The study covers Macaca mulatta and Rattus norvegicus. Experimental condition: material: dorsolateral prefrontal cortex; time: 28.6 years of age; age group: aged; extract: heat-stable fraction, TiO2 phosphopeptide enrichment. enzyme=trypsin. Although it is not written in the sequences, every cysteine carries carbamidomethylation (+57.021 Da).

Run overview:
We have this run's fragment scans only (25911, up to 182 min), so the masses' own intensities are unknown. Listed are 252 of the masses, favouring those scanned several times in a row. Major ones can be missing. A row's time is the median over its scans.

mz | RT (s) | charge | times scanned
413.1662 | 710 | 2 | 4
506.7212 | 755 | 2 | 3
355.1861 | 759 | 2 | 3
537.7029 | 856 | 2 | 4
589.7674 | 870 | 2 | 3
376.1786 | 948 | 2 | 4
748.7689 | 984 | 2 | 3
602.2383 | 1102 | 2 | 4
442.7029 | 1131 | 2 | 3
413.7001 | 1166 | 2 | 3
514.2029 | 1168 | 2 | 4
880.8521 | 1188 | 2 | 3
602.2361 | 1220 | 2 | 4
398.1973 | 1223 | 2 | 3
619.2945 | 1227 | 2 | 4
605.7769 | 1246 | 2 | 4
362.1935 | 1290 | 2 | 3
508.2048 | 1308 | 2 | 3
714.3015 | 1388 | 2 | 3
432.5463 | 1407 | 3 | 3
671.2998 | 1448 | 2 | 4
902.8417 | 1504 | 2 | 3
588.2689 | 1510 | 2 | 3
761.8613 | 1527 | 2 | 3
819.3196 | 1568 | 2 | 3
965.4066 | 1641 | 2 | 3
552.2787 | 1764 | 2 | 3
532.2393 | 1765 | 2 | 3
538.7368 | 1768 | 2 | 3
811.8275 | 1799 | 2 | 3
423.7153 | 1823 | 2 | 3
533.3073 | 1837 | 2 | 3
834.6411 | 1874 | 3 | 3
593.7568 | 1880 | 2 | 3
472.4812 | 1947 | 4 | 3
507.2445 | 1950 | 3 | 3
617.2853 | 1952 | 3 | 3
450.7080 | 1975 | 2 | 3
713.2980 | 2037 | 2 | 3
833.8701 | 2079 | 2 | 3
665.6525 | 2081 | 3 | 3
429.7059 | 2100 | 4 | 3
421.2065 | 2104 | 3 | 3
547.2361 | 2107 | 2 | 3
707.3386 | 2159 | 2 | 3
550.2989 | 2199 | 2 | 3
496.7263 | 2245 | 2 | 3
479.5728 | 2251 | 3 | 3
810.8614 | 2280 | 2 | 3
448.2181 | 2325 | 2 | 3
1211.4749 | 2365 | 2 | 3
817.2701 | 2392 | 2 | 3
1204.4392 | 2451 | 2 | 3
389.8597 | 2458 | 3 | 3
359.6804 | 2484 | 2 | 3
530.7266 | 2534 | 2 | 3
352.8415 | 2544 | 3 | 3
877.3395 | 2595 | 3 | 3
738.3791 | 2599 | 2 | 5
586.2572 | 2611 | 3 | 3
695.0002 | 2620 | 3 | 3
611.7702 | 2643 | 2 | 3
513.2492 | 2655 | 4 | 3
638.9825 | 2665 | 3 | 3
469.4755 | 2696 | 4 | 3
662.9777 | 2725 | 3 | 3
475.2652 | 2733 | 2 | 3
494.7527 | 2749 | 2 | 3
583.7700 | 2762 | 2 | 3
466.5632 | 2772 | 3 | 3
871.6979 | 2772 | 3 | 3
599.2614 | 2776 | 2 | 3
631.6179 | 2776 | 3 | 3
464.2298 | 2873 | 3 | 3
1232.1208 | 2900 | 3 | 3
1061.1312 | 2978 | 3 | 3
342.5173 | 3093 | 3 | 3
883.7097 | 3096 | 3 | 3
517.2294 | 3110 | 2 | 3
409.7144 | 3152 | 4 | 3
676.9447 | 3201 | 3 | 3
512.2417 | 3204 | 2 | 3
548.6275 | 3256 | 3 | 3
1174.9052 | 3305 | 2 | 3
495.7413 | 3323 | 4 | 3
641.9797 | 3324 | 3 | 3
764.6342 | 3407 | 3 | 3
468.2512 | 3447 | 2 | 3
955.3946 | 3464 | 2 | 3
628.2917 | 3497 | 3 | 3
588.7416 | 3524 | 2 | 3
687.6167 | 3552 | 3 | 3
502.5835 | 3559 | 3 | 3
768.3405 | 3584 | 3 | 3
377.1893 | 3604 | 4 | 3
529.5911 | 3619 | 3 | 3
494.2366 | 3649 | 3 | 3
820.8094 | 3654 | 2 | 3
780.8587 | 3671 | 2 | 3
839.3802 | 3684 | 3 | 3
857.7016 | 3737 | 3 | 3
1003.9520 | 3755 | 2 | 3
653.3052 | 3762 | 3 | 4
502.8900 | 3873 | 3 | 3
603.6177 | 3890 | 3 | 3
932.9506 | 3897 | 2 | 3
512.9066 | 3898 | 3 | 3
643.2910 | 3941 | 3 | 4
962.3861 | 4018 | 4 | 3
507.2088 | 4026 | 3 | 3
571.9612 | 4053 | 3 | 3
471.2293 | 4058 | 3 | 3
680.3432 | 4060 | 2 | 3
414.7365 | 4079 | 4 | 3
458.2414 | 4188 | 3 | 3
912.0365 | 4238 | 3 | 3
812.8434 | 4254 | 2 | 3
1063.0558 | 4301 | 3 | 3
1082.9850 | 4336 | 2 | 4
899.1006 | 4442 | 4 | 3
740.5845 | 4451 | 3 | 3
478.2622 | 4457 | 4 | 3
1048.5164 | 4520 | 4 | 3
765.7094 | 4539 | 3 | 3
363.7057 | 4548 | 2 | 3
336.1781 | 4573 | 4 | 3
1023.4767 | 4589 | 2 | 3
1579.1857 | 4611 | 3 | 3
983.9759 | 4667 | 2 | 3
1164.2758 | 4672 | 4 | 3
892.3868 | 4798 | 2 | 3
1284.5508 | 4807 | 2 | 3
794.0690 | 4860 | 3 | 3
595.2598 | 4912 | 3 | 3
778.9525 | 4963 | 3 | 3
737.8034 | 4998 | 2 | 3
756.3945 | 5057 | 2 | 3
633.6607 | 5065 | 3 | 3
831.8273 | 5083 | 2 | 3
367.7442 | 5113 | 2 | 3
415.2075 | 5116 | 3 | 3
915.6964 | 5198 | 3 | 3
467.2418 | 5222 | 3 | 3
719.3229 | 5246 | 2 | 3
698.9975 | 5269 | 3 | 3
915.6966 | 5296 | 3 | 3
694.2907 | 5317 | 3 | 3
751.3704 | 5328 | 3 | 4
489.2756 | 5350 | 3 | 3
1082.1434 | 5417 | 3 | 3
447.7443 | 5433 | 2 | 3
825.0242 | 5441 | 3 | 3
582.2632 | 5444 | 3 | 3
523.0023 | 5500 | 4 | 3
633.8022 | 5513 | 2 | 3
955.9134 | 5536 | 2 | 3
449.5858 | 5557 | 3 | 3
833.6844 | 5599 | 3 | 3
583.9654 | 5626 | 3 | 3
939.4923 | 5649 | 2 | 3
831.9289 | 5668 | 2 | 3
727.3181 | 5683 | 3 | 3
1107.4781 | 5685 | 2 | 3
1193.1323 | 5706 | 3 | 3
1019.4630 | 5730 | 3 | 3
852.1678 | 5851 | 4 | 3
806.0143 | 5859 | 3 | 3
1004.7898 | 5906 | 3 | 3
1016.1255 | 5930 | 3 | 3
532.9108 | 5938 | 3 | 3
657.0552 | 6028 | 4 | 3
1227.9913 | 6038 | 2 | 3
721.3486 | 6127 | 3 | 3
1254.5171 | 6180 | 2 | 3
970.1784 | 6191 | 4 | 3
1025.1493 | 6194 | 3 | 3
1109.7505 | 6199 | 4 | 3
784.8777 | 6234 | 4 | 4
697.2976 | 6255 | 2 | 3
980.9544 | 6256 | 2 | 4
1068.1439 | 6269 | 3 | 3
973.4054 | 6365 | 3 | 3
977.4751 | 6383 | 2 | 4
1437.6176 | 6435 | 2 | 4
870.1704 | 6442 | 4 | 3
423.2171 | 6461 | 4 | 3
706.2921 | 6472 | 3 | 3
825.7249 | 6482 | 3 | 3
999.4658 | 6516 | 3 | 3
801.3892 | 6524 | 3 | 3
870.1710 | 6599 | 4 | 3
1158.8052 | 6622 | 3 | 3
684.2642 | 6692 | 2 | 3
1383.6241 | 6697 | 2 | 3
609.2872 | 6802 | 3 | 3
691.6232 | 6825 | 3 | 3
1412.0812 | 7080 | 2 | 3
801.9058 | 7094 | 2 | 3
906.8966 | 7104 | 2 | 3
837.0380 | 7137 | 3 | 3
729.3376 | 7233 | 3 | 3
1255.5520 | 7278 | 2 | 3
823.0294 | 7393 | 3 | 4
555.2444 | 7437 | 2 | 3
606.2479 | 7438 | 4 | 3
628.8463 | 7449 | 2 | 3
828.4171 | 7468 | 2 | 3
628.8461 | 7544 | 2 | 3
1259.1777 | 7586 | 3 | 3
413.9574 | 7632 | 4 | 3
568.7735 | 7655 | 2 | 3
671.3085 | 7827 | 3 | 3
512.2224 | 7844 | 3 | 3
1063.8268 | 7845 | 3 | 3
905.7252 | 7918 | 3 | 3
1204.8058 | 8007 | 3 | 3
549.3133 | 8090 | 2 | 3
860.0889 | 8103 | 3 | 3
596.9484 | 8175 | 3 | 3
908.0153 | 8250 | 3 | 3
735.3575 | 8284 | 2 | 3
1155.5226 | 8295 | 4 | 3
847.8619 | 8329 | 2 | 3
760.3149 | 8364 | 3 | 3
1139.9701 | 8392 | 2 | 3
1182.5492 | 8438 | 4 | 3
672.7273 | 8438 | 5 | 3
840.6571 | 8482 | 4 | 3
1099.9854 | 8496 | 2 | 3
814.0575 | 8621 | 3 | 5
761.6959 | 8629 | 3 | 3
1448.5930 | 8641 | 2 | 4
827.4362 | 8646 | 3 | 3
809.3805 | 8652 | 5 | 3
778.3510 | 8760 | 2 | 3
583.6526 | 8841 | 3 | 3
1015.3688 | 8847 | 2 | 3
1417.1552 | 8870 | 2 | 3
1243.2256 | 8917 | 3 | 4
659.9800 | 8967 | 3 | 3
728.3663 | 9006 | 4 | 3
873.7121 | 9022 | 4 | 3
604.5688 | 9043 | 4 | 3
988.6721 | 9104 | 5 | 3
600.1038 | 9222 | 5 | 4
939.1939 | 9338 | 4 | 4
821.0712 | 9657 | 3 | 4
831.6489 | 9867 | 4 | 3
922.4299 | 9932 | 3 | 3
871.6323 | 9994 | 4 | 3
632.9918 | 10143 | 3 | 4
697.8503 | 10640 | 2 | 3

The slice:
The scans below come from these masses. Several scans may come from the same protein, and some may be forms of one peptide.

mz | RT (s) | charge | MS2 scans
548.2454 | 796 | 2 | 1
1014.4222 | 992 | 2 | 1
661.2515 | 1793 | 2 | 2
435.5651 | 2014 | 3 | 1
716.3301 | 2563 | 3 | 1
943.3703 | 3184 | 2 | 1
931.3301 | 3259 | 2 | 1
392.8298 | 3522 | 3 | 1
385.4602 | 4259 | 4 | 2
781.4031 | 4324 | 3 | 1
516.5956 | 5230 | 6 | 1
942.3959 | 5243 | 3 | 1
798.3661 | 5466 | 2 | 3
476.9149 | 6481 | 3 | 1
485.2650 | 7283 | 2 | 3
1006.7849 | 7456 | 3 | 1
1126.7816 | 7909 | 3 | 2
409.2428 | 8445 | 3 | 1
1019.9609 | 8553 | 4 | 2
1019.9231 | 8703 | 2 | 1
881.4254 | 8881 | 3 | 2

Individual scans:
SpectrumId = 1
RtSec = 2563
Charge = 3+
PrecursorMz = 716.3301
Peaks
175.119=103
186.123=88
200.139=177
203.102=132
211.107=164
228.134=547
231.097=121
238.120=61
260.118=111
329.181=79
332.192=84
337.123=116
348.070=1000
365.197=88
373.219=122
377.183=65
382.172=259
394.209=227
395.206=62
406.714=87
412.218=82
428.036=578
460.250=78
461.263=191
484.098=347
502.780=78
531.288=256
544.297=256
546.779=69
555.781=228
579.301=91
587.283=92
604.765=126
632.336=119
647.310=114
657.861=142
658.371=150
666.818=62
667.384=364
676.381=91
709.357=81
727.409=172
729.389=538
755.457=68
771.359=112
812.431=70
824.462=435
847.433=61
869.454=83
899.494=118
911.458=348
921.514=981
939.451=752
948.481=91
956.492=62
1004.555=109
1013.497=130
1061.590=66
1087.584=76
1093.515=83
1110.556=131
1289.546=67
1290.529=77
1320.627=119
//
Candidate sequences:
* TEEARPSPAPGSGT[Phospho]PTGTPTR | 95%
From: Septin-1 (TBC1D10B, F6SZC3)
Peak annotations: y1 (175.119); a2 (203.102); b2 (231.097); y7^2+ (365.197); y3 (373.219); b7-H2O^2+ (377.183); y8-H3PO4^2+ (406.714); y5 (531.288); y12-H3PO4^2+ (555.781); b5 (587.283); y12^2+ (604.765); y6 (632.336); y7 (729.389); b7 (771.359); y8-H3PO4 (812.431); y9-H3PO4 (869.454); a9 (911.458); b9 (939.451); y11-H3PO4 (1013.497); y12-H3PO4 (1110.556); b14-H3PO4 (1320.627)

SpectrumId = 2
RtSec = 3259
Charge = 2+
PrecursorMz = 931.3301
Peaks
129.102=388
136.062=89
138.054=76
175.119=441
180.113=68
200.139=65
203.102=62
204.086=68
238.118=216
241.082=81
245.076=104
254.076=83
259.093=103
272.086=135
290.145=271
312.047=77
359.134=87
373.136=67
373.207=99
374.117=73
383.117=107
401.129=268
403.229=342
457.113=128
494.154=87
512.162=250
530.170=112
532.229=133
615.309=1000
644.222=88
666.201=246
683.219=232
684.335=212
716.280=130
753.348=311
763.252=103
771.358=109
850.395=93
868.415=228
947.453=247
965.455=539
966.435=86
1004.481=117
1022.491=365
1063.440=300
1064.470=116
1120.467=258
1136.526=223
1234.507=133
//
Candidate sequences:
* SS[Phospho]DEENGPPSS[Phospho]PDLDR | 65%
* S[Phospho]SDEENGPPSS[Phospho]PDLDR | 30%
From: AKT1 substrate 1 (AKT1S1, A0A5F8AIB7)
Peak annotations, assuming the first: y1 (175.119); int EE-H2O (241.082); int DE (245.076); int EE (259.093); b3-H3PO4 (272.086); y2 (290.145); int EEN (373.136); int DEE (374.117); b4-H3PO4 (401.129); y3 (403.229); b5-H3PO4 (530.170); y9^2+ (532.229); y5 (615.309); y6-H3PO4 (684.335); y7-H3PO4 (771.358); y8-H3PO4 (868.415); y10-H3PO4 (1022.491); y9 (1063.440); y10 (1120.467); y11-H3PO4 (1136.526); y11 (1234.507)

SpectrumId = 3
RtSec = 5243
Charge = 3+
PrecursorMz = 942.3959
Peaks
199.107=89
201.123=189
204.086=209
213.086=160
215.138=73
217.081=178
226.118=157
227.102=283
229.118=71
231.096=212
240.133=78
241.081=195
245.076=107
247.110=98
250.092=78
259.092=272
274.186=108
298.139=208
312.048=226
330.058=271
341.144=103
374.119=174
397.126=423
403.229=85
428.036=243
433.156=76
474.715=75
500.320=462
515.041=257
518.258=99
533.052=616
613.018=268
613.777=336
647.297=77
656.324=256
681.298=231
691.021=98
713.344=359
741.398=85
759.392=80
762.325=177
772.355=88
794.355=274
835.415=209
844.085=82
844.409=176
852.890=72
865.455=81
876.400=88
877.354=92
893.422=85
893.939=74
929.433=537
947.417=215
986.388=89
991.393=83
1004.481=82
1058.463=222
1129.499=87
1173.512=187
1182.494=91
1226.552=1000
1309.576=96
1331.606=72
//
Candidate sequences:
* SSEEGPGDSAS[Phospho]PVFTAPAESEGPGPEEK | 70%
* SSEEGPGDS[Phospho]ASPVFTAPAESEGPGPEEK | 10%
From: SH3 and cysteine-rich domain-containing protein 2 (STAC2, F6Z114), if the peptide is right
Peak annotations, assuming the first: int APA (240.133); int PAE (298.139); int EGPG (341.144); b4 (433.156); y12^2+ (613.777); y6 (656.324); y7 (713.344); y10 (1058.463); y11 (1129.499); b13-H3PO4 (1182.494); y12 (1226.552)

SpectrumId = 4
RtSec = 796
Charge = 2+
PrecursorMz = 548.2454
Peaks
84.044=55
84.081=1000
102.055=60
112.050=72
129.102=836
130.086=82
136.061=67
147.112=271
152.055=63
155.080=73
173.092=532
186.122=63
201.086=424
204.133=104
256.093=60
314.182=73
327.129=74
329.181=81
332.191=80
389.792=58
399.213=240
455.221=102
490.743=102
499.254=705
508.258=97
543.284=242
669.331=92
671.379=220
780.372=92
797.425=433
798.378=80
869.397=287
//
Candidate sequences:
* KAEGS[Phospho]PNQGK | 99%
From: Ribosome-binding protein 1 (RRBP1, F6T1R6)
Peak annotations: Imm-E-H2O (84.044); Imm-K-NH3 (84.081); Imm-E (102.055); y1-H2O (129.102); y1-NH3 (130.086); y1 (147.112); y2-H2O (186.122); y2 (204.133); y3-H2O (314.182); b3 (329.181); y3 (332.191); b5-H3PO4 (455.221); parent-H3PO4^2+ (499.254); y5 (543.284); y7-H3PO4 (669.331)

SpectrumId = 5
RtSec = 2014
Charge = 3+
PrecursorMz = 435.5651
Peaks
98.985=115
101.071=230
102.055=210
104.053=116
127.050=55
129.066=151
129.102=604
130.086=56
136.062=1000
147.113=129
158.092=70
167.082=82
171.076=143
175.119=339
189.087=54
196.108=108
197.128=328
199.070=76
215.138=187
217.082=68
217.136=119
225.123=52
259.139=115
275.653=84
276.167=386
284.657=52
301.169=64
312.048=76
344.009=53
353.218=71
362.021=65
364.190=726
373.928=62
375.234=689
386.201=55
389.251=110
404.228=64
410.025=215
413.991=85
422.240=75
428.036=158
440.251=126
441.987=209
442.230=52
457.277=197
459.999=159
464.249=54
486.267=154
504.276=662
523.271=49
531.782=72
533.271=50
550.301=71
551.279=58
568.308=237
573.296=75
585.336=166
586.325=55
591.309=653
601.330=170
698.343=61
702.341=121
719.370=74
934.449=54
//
Candidate sequences:
* EIKSQQSEVTR | 99%
From: SH3 domain-binding glutamic acid-rich-like protein (SH3BGRL3, H9EP83)
Peak annotations: Imm-Q (101.071); a1 (102.055); y1-NH3 (158.092); y1 (175.119); int SE-CO (189.087); int SE-H2O (199.070); a2 (215.138); int SE (217.082); b2-H2O (225.123); y2-NH3 (259.139); y2 (276.167); b5-H2O^2+ (284.657); b3-H2O (353.218); y3 (375.234); b4-H2O (440.251); int IKSQ (457.277); y4-H2O (486.267); y4 (504.276); y9-NH3^2+ (523.271); y9^2+ (531.782); b5-H2O (568.308); y5-H2O (573.296); b5 (586.325); y5 (591.309); y6-NH3 (702.341); y6 (719.370); y8 (934.449)

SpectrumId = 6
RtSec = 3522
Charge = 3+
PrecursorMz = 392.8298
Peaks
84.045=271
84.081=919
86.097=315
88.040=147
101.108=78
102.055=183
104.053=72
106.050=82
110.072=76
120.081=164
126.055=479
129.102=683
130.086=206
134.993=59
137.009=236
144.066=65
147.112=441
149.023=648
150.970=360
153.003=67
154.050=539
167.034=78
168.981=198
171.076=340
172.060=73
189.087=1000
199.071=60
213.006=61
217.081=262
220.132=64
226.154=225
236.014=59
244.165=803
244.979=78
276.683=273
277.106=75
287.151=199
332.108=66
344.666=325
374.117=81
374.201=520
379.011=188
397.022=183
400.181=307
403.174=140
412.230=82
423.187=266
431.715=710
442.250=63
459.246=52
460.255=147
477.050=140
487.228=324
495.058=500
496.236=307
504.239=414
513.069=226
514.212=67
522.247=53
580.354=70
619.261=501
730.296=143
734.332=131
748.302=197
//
Candidate sequences:
* SEDMRFS[Phospho]PK | 99%
From: TP53-binding protein 1 (TP53BP1, H9EW55)
Peak annotations: Imm-E-H2O (84.045); Imm-K-NH3 (84.081); Imm-D (88.040); Imm-K (101.108); Imm-E (102.055); Imm-M (104.053); Imm-F (120.081); y1-H2O (129.102); y1-NH3 (130.086); y1 (147.112); a2 (189.087); b2-H2O (199.071); b2 (217.081); y2-H2O (226.154); y2 (244.165); b3 (332.108); y6-H3PO4^2+ (374.201); int DMR (403.174); y6^2+ (423.187); y7-H3PO4^2+ (431.715); y4-H3PO4 (460.255); y8-H3PO4^2+ (496.236); b6-H2O (748.302)

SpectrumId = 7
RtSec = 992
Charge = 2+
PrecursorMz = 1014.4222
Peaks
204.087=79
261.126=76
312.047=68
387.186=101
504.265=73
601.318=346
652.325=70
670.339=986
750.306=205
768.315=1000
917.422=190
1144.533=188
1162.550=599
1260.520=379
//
Candidate sequences:
* NIEDDPKMMWS[Phospho]M[Oxidation]HVAK | 35%
* NIEDDPKMM[Oxidation]WS[Phospho]MHVAK | 10%
* NIEDDPKM[Oxidation]MWS[Phospho]MHVAK | 10%
From: Nebulin (Neb, A0A8I5ZRN3, Rattus norvegicus), if the peptide is right
Peak annotations, assuming the first: y5 (601.318); y6-H3PO4 (670.339); y6-H2O (750.306); y6 (768.315); b10 (1260.520)

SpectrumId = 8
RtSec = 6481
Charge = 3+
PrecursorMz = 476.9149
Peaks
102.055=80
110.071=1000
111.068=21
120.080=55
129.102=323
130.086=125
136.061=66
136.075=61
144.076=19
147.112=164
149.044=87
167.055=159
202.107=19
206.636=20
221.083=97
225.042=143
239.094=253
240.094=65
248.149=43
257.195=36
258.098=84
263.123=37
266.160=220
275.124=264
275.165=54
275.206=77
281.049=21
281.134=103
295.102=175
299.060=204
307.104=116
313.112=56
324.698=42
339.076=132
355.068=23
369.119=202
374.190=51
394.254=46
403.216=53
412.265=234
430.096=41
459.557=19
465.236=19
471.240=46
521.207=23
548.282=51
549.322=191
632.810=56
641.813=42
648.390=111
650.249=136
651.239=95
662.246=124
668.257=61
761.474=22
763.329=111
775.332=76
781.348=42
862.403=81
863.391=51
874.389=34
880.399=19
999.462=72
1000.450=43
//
Candidate sequences:
* TNEDHLAVHKHK | 50%
* TNEDHALVHKHK | 5%
From: Cyclic AMP-dependent transcription factor ATF-2 (Atf2, Q00969, Rattus norvegicus), if the peptide is right
Peak annotations, assuming the first: Imm-E (102.055); Imm-H (110.071); y1-H2O (129.102); y1-NH3 (130.086); y1 (147.112); y3^2+ (206.636); y2-H2O (266.160); y4^2+ (275.165); y5^2+ (324.698); y3-H2O (394.254); int HKH (403.216); y3 (412.265); parent-NH3^3+ (471.240); y4 (549.322); b11-H2O^2+ (632.810); b11^2+ (641.813); y5 (648.390); b7-H2O (763.329); b7 (781.348); b8-H2O (862.403); b8-NH3 (863.391); b9-H2O (999.462); b9-NH3 (1000.450)

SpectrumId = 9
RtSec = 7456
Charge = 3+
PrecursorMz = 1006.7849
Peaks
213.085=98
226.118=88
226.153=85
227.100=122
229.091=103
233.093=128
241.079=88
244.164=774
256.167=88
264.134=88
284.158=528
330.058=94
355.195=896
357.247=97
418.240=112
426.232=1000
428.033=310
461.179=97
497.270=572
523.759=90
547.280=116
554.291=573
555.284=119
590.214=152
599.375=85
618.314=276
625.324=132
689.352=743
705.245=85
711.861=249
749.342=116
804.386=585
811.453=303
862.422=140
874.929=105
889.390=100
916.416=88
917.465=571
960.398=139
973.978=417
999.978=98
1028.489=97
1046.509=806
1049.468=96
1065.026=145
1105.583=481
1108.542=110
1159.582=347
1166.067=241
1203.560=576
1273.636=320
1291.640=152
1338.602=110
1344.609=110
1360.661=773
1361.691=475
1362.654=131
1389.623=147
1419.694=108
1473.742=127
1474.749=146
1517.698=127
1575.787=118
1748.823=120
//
Candidate sequences:
* MTNNEDSLS[Phospho]PTSSTLSNLELDAAEKDR | 95%
From: Myocardin-related transcription factor B (EGK_12521, G7NPP3)
Peak annotations: b2 (233.093); y3 (418.240); b4 (461.179); y9^2+ (523.759); y4 (547.280); b5 (590.214); y5 (618.314); y6 (689.352); b6 (705.245); y7 (804.386); y16^2+ (874.929); y8 (917.465); y18^2+ (973.978); y9-H2O (1028.489); y9 (1046.509); y20-H3PO4^2+ (1065.026); y21-H3PO4^2+ (1108.542); y10 (1159.582); y22-H3PO4^2+ (1166.067); y11 (1273.636); y25-H3PO4^2+ (1344.609); y12 (1360.661); y13 (1473.742); y13 iso1 (1474.749); y16 (1748.823)

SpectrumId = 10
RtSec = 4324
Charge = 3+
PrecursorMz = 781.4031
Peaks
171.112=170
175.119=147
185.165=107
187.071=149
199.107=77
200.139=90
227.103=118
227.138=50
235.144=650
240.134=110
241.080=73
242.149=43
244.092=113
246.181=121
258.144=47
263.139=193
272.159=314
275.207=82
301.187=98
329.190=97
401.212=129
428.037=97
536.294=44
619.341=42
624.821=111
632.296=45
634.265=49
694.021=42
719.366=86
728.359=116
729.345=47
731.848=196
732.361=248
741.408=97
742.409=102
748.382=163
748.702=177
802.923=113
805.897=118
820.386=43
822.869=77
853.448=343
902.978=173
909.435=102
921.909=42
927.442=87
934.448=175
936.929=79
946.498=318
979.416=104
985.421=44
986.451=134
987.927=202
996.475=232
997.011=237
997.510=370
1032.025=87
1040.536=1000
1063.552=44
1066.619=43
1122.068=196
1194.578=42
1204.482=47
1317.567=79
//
Compared with scan 5, this peptide measures about 1037.51 Da heavier. Shared peaks include that scan's y1, y6 and y8.
Candidate sequences:
* VYSTSVTGSREIKSQQSEVTR | 99%
From: SH3 domain-binding glutamic acid-rich-like protein (SH3BGRL3, H9EP83)
Peak annotations: y1 (175.119); a2 (235.144); int VTG-H2O (240.134); int VTG (258.144); b2 (263.139); y19^3+ (694.021); y6 (719.366); b14^2+ (748.382); y14^2+ (802.923); y15^2+ (853.448); y16^2+ (902.978); y8 (934.448); y17^2+ (946.498); y18^2+ (997.011); y18^2+ iso1 (997.510); y19-NH3^2+ (1032.025); y19^2+ (1040.536); y20^2+ (1122.068)

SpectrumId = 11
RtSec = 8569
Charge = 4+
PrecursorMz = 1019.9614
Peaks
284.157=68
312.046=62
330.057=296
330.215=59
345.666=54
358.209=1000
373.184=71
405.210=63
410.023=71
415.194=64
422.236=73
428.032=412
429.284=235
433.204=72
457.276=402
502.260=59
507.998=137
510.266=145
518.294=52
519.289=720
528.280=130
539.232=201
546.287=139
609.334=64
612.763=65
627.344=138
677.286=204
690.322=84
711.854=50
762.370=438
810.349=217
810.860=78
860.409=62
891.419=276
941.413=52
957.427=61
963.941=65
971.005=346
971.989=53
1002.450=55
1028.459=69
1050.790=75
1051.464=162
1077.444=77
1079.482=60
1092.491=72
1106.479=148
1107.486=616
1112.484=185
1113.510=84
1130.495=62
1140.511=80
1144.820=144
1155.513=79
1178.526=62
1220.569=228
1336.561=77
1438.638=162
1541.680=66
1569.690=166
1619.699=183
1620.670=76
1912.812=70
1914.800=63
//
Candidate sequences:
* STPFIVPSS[Phospho]PTEQEGRQDKPMDMSMLSEEGGEPFQK | 65%
* STPFIVPS[Phospho]SPTEQEGRQDKPMDMSMLSEEGGEPFQK | 15%
* STPFIVPSSPT[Phospho]EQEGRQDKPMDMSMLSEEGGEPFQK | 10%
From: TP53-binding protein 1 (TP53BP1, H9EW55)
Peak annotations, assuming the first: int VPS (284.157); int PFI (358.209); y7-NH3^2+ (373.184); y3-NH3 (405.210); b4-H2O (415.194); y3 (422.236); b4 (433.204); int PFIV (457.276); y4-NH3 (502.260); a5 (518.294); y4 (519.289); b5-H2O (528.280); b5 (546.287); b6-H2O (627.344); y7 (762.370); y8 (891.419); y9-H2O (1002.450); y10 (1107.486); y30^3+ (1144.820); y11 (1220.569); y13 (1438.638); y14 (1569.690); b15-H2O (1619.699); b15-NH3 (1620.670); y17 (1912.812)

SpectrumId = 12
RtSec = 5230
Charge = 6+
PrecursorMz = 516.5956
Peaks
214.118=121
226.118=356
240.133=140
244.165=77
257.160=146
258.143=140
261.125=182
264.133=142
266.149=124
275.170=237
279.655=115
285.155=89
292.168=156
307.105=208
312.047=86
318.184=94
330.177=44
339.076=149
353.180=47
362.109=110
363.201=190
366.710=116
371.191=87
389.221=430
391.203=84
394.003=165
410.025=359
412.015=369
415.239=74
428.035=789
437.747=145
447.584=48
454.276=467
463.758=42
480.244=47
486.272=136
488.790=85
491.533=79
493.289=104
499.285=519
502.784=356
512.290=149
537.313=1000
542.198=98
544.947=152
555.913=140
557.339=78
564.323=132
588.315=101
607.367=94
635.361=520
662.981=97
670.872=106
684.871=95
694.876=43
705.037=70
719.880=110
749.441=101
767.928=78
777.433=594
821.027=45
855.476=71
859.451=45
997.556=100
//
Candidate sequences:
* AAAAARPPAPPPAPQPPS[Phospho]PTPS[Phospho]PPRPTLAR | 65%
* AAAAARPPAPPPAPQPPSPT[Phospho]PS[Phospho]PPRPTLAR | 20%
From: AKT1 substrate 1 (AKT1S1, A0A5F8AIB7)
Peak annotations, assuming the first: b3 (214.118); a4 (257.160); int PPA (266.149); b4 (285.155); int PPS[Phospho] (362.109); int PPAP (363.201); b9^2+ (389.221); y10^3+ (391.203); b10^2+ (437.747); y8^2+ (454.276); b11^2+ (486.272); y9-H3PO4^2+ (488.790); b6 (512.290); y10-H3PO4^2+ (537.313); y5 (557.339); int PPPAPQ (588.315); a9 (749.441); b9 (777.433)

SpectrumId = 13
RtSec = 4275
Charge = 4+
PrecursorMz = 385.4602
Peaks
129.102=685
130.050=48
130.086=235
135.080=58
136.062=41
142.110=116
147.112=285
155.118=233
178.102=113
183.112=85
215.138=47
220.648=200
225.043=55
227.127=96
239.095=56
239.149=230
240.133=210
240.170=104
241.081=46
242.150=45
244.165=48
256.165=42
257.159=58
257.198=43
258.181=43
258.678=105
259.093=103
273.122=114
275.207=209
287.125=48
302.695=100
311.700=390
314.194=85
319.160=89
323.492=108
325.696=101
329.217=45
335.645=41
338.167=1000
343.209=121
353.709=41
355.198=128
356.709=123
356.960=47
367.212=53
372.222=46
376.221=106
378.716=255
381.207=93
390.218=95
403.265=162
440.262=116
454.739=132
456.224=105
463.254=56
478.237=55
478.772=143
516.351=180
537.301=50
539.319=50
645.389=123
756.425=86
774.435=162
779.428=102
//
Candidate sequences:
* ELKDLLT[Phospho]ELQKK via the M+1 peak | 98%
From: Kinectin 1 (KTN1, A0A1D5R536)
Peak annotations: y1-H2O (129.102); y1-NH3 (130.086); y1 (147.112); a2 (215.138); y2-H2O (257.198); y2-NH3 (258.181); y4^2+ (258.678); y2 (275.207); y5-H2O^2+ (314.194); y3 (403.265); y4 (516.351); y5 (645.389)

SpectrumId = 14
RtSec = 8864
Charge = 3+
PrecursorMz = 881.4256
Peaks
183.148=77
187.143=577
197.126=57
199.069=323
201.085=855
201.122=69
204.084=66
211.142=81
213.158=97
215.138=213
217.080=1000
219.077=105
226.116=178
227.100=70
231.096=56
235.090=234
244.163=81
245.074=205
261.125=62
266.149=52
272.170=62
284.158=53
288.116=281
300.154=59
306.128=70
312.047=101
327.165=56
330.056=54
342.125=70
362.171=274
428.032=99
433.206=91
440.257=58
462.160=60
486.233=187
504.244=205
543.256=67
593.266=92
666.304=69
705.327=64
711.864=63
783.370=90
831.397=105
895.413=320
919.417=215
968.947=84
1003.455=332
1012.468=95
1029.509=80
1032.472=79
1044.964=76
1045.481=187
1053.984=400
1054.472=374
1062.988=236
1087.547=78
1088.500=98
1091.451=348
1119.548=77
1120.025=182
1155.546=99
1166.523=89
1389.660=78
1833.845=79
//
Candidate sequences:
* TLM[Oxidation]AAGDKDGDGKIGVDEFSTLVAES | 99%
From: Parvalbumin (EGK_02999, A0A8J8YLY9)
Peak annotations: a2 (187.143); b2-H2O (197.126); int AE (201.085); int LV (213.158); b2 (215.138); y2-H2O (217.080); int M[Oxidation]A (219.077); y2 (235.090); int DE (245.074); int LM[Oxidation] (261.125); y3-H2O (288.116); int VAE (300.154); y3 (306.128); b3 (362.171); b4 (433.206); b5-H2O (486.233); b5 (504.244); b6-H2O (543.256); b18^2+ (895.413); b9 (919.417); b19^2+ (968.947); b20-H2O^2+ (1003.455); b20^2+ (1012.468); y20-H2O^2+ (1032.472); b21-H2O^2+ (1053.984); b21-NH3^2+ (1054.472); b21^2+ (1062.988); b11 (1091.451); b22^2+ (1119.548); b14 (1389.660)

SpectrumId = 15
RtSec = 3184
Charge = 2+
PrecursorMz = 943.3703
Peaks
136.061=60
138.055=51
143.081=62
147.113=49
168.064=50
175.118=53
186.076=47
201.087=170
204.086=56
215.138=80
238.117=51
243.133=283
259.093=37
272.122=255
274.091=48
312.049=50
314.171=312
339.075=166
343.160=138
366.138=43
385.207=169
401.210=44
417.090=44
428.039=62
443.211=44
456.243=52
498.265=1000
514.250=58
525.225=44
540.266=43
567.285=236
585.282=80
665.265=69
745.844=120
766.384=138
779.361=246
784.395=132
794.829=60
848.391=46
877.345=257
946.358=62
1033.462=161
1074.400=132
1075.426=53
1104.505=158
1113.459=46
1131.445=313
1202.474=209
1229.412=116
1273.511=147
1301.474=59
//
Candidate sequences: no reliable match

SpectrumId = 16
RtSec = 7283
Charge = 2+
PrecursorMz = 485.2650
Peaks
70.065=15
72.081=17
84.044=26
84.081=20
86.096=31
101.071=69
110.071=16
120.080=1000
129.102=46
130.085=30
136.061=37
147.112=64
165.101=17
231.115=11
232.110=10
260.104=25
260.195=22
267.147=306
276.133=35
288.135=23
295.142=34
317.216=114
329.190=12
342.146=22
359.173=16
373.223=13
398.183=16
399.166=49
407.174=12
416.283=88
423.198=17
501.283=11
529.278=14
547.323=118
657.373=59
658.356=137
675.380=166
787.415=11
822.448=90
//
Candidate sequences:
* FFQMVGLK | 99%
From: Parvalbumin (EGK_02999, A0A8J8YLY9)
Peak annotations: Imm-V (72.081); Imm-Q-NH3 (84.044); Imm-K-NH3 (84.081); Imm-L/I (86.096); Imm-Q (101.071); Imm-F (120.080); y1-H2O (129.102); y1-NH3 (130.085); y1 (147.112); int MV (231.115); int QM-CO (232.110); int QM (260.104); y2 (260.195); a2 (267.147); int FQ (276.133); int MVG (288.135); b2 (295.142); y3 (317.216); int QMV (359.173); int FQM (407.174); y4 (416.283); b3 (423.198); y5 (547.323); y6-NH3 (658.356); y6 (675.380); y7 (822.448)

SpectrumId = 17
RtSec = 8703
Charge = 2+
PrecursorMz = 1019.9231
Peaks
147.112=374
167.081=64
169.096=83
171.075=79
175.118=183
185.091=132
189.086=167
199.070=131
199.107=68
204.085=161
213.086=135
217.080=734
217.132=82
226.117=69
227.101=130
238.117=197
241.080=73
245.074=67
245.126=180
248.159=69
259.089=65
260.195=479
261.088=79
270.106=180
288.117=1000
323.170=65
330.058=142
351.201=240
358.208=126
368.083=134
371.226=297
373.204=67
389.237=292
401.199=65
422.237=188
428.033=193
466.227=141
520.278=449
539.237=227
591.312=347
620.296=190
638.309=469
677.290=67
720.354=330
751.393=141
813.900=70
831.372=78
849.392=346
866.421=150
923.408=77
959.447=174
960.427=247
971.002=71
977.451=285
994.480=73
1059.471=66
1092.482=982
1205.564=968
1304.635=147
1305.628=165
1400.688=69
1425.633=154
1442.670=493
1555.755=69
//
Candidate sequences:
* SEALS[Phospho]S[Phospho]VLDQEEAMEIK | 99%
From: TP53-binding protein 1 (TP53BP1, H9EW55)
Peak annotations: y1 (147.112); a2 (189.086); b2-H2O (199.070); b2 (217.080); int EE-H2O (241.080); int EE (259.089); y2 (260.195); int ME (261.088); b3-H2O (270.106); b3 (288.117); y3-H2O (371.226); a4 (373.204); y3 (389.237); b4 (401.199); y4 (520.278); y5 (591.312); y6 (720.354); y7 (849.392); y8-H2O (959.447); y8-NH3 (960.427); y8 (977.451); y9 (1092.482); y10 (1205.564); y11 (1304.635); y11 iso1 (1305.628)

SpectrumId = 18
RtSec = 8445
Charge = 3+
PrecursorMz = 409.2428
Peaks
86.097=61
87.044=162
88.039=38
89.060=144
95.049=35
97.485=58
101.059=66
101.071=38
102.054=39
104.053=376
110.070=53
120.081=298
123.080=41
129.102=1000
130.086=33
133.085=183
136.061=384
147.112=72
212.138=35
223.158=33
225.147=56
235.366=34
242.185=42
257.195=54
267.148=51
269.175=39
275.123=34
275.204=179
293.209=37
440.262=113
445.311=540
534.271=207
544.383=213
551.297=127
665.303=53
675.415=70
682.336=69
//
Candidate sequences:
* KFFQMVGLKK | 99%
From: Parvalbumin (EGK_02999, A0A8J8YLY9)
Peak annotations: Imm-L/I (86.097); Imm-Q (101.071); Imm-M (104.053); Imm-F (120.081); y1-H2O (129.102); y1-NH3 (130.086); y1 (147.112); y4^2+ (223.158); int LK (242.185); y2-H2O (257.195); b4-H2O^2+ (267.148); y2 (275.204); y4 (445.311); b4-NH3 (534.271); y5 (544.383); b4 (551.297); b5-NH3 (665.303); y6 (675.415); b5 (682.336)

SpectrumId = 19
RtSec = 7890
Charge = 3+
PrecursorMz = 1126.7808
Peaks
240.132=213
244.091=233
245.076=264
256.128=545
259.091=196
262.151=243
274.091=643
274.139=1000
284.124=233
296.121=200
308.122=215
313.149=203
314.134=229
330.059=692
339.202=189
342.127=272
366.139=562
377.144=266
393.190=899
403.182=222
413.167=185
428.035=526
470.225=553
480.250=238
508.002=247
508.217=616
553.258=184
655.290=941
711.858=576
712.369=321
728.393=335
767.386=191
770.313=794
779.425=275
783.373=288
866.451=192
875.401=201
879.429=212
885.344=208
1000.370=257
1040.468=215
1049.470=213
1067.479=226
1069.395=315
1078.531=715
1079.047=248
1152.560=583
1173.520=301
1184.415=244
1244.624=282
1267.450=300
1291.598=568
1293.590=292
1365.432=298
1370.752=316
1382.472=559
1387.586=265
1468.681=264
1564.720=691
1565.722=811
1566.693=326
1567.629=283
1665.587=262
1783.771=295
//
Candidate sequences:
* GYSSLDQSPDEKPLVALDT[Phospho]DS[Phospho]DDDFDMSR | 65%
* GYSSLDQS[Phospho]PDEKPLVALDTDS[Phospho]DDDFDMSR | 15%
From: Family with sequence similarity 219 member A (FAM219A, F7HCD2)
Peak annotations, assuming the first: y2 (262.151); b3 (308.122); int QSP (313.149); int PDE (342.127); b4-H2O (377.144); y3 (393.190); int SSLD (403.182); int PDEK (470.225); y4 (508.217); y5 (655.290); y6 (770.313); y7 (885.344); y8 (1000.370); b19-NH3^2+ (1040.468); y9-H3PO4 (1069.395); y10-H3PO4 (1184.415); y11-H3PO4 (1365.432); b13-NH3 (1387.586)

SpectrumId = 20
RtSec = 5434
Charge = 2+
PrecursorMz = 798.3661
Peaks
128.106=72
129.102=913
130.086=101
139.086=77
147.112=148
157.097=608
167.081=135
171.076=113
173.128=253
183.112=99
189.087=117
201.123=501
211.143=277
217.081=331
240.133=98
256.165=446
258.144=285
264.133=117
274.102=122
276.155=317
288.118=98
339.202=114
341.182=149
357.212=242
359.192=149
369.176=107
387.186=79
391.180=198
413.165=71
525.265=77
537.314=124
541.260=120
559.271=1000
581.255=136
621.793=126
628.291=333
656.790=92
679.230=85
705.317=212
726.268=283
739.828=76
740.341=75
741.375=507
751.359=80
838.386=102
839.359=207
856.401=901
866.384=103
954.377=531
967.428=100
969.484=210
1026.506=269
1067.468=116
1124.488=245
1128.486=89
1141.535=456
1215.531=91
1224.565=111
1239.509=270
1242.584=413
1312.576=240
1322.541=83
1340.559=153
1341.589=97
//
Candidate sequences: no reliable match

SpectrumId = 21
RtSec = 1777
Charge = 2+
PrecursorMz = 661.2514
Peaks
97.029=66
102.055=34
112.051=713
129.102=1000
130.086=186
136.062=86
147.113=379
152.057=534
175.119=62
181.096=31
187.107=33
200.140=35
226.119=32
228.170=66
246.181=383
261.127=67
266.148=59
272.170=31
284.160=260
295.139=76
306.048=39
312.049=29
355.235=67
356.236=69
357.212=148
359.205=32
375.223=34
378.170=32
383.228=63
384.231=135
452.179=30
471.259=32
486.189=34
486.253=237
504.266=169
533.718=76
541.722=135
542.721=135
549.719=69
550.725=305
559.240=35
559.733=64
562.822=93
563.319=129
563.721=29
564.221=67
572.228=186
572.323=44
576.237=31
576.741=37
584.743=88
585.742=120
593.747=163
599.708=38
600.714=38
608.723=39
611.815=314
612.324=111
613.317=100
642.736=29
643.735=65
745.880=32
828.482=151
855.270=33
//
Candidate sequences: unidentified

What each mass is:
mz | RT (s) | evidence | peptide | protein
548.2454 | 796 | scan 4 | KAEGS[Phospho]PNQGK | RRBP1
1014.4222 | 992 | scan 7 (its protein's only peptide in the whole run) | NIEDDPKMMWS[Phospho]M[Oxidation]HVAK (only a guess) | Neb, if the peptide is right (rests on one peptide)
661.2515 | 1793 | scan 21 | unknown | -
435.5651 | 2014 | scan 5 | EIKSQQSEVTR | SH3BGRL3
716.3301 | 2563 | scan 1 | TEEARPSPAPGSGT[Phospho]PTGTPTR | TBC1D10B
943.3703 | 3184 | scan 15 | unknown | -
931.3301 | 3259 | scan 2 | SS[Phospho]DEENGPPSS[Phospho]PDLDR (site uncertain) | AKT1S1
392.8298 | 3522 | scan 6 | SEDMRFS[Phospho]PK | TP53BP1
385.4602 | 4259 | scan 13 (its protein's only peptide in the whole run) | ELKDLLT[Phospho]ELQKK via the M+1 peak | KTN1 (rests on one peptide)
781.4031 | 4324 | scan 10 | VYSTSVTGSREIKSQQSEVTR | SH3BGRL3
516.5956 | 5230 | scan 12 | AAAAARPPAPPPAPQPPS[Phospho]PTPS[Phospho]PPRPTLAR (site uncertain) | AKT1S1
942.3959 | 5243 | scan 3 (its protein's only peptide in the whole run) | SSEEGPGDSAS[Phospho]PVFTAPAESEGPGPEEK (uncertain) | STAC2, if the peptide is right (rests on one peptide)
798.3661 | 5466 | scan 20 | unknown | -
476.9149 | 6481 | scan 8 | TNEDHLAVHKHK (uncertain) | Atf2, if the peptide is right
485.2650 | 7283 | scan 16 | FFQMVGLK | Parvalbumin (A0A8J8YLY9)
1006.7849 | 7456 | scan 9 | MTNNEDSLS[Phospho]PTSSTLSNLELDAAEKDR | Myocardin-related transcription factor B (G7NPP3)
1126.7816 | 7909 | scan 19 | GYSSLDQSPDEKPLVALDT[Phospho]DS[Phospho]DDDFDMSR (site uncertain) | FAM219A
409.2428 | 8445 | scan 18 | KFFQMVGLKK | Parvalbumin (A0A8J8YLY9)
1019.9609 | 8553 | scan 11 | STPFIVPSS[Phospho]PTEQEGRQDKPMDMSMLSEEGGEPFQK (site uncertain) | TP53BP1
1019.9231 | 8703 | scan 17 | SEALS[Phospho]S[Phospho]VLDQEEAMEIK | TP53BP1
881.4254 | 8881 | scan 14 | TLM[Oxidation]AAGDKDGDGKIGVDEFSTLVAES | Parvalbumin (A0A8J8YLY9)

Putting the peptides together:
- Scans 2 and 12: 2 peptides of AKT1 substrate 1 (AKT1S1, A0A5F8AIB7). These scans cover residues 92-121 and 223-238 of its 277 residues.
- Scans 5 and 10: 2 peptides of SH3 domain-binding glutamic acid-rich-like protein (SH3BGRL3, H9EP83). These scans cover residues 6-26 of its 93 residues.
- Scans 6, 11 and 17: 3 peptides of TP53-binding protein 1 (TP53BP1, H9EW55). These scans cover residues 264-272, 377-412 and 640-656 of its 1977 residues.
- Scans 14, 16 and 18: 3 peptides of Parvalbumin (EGK_02999, A0A8J8YLY9). These scans cover residues 29-38 and 85-110 of its 110 residues.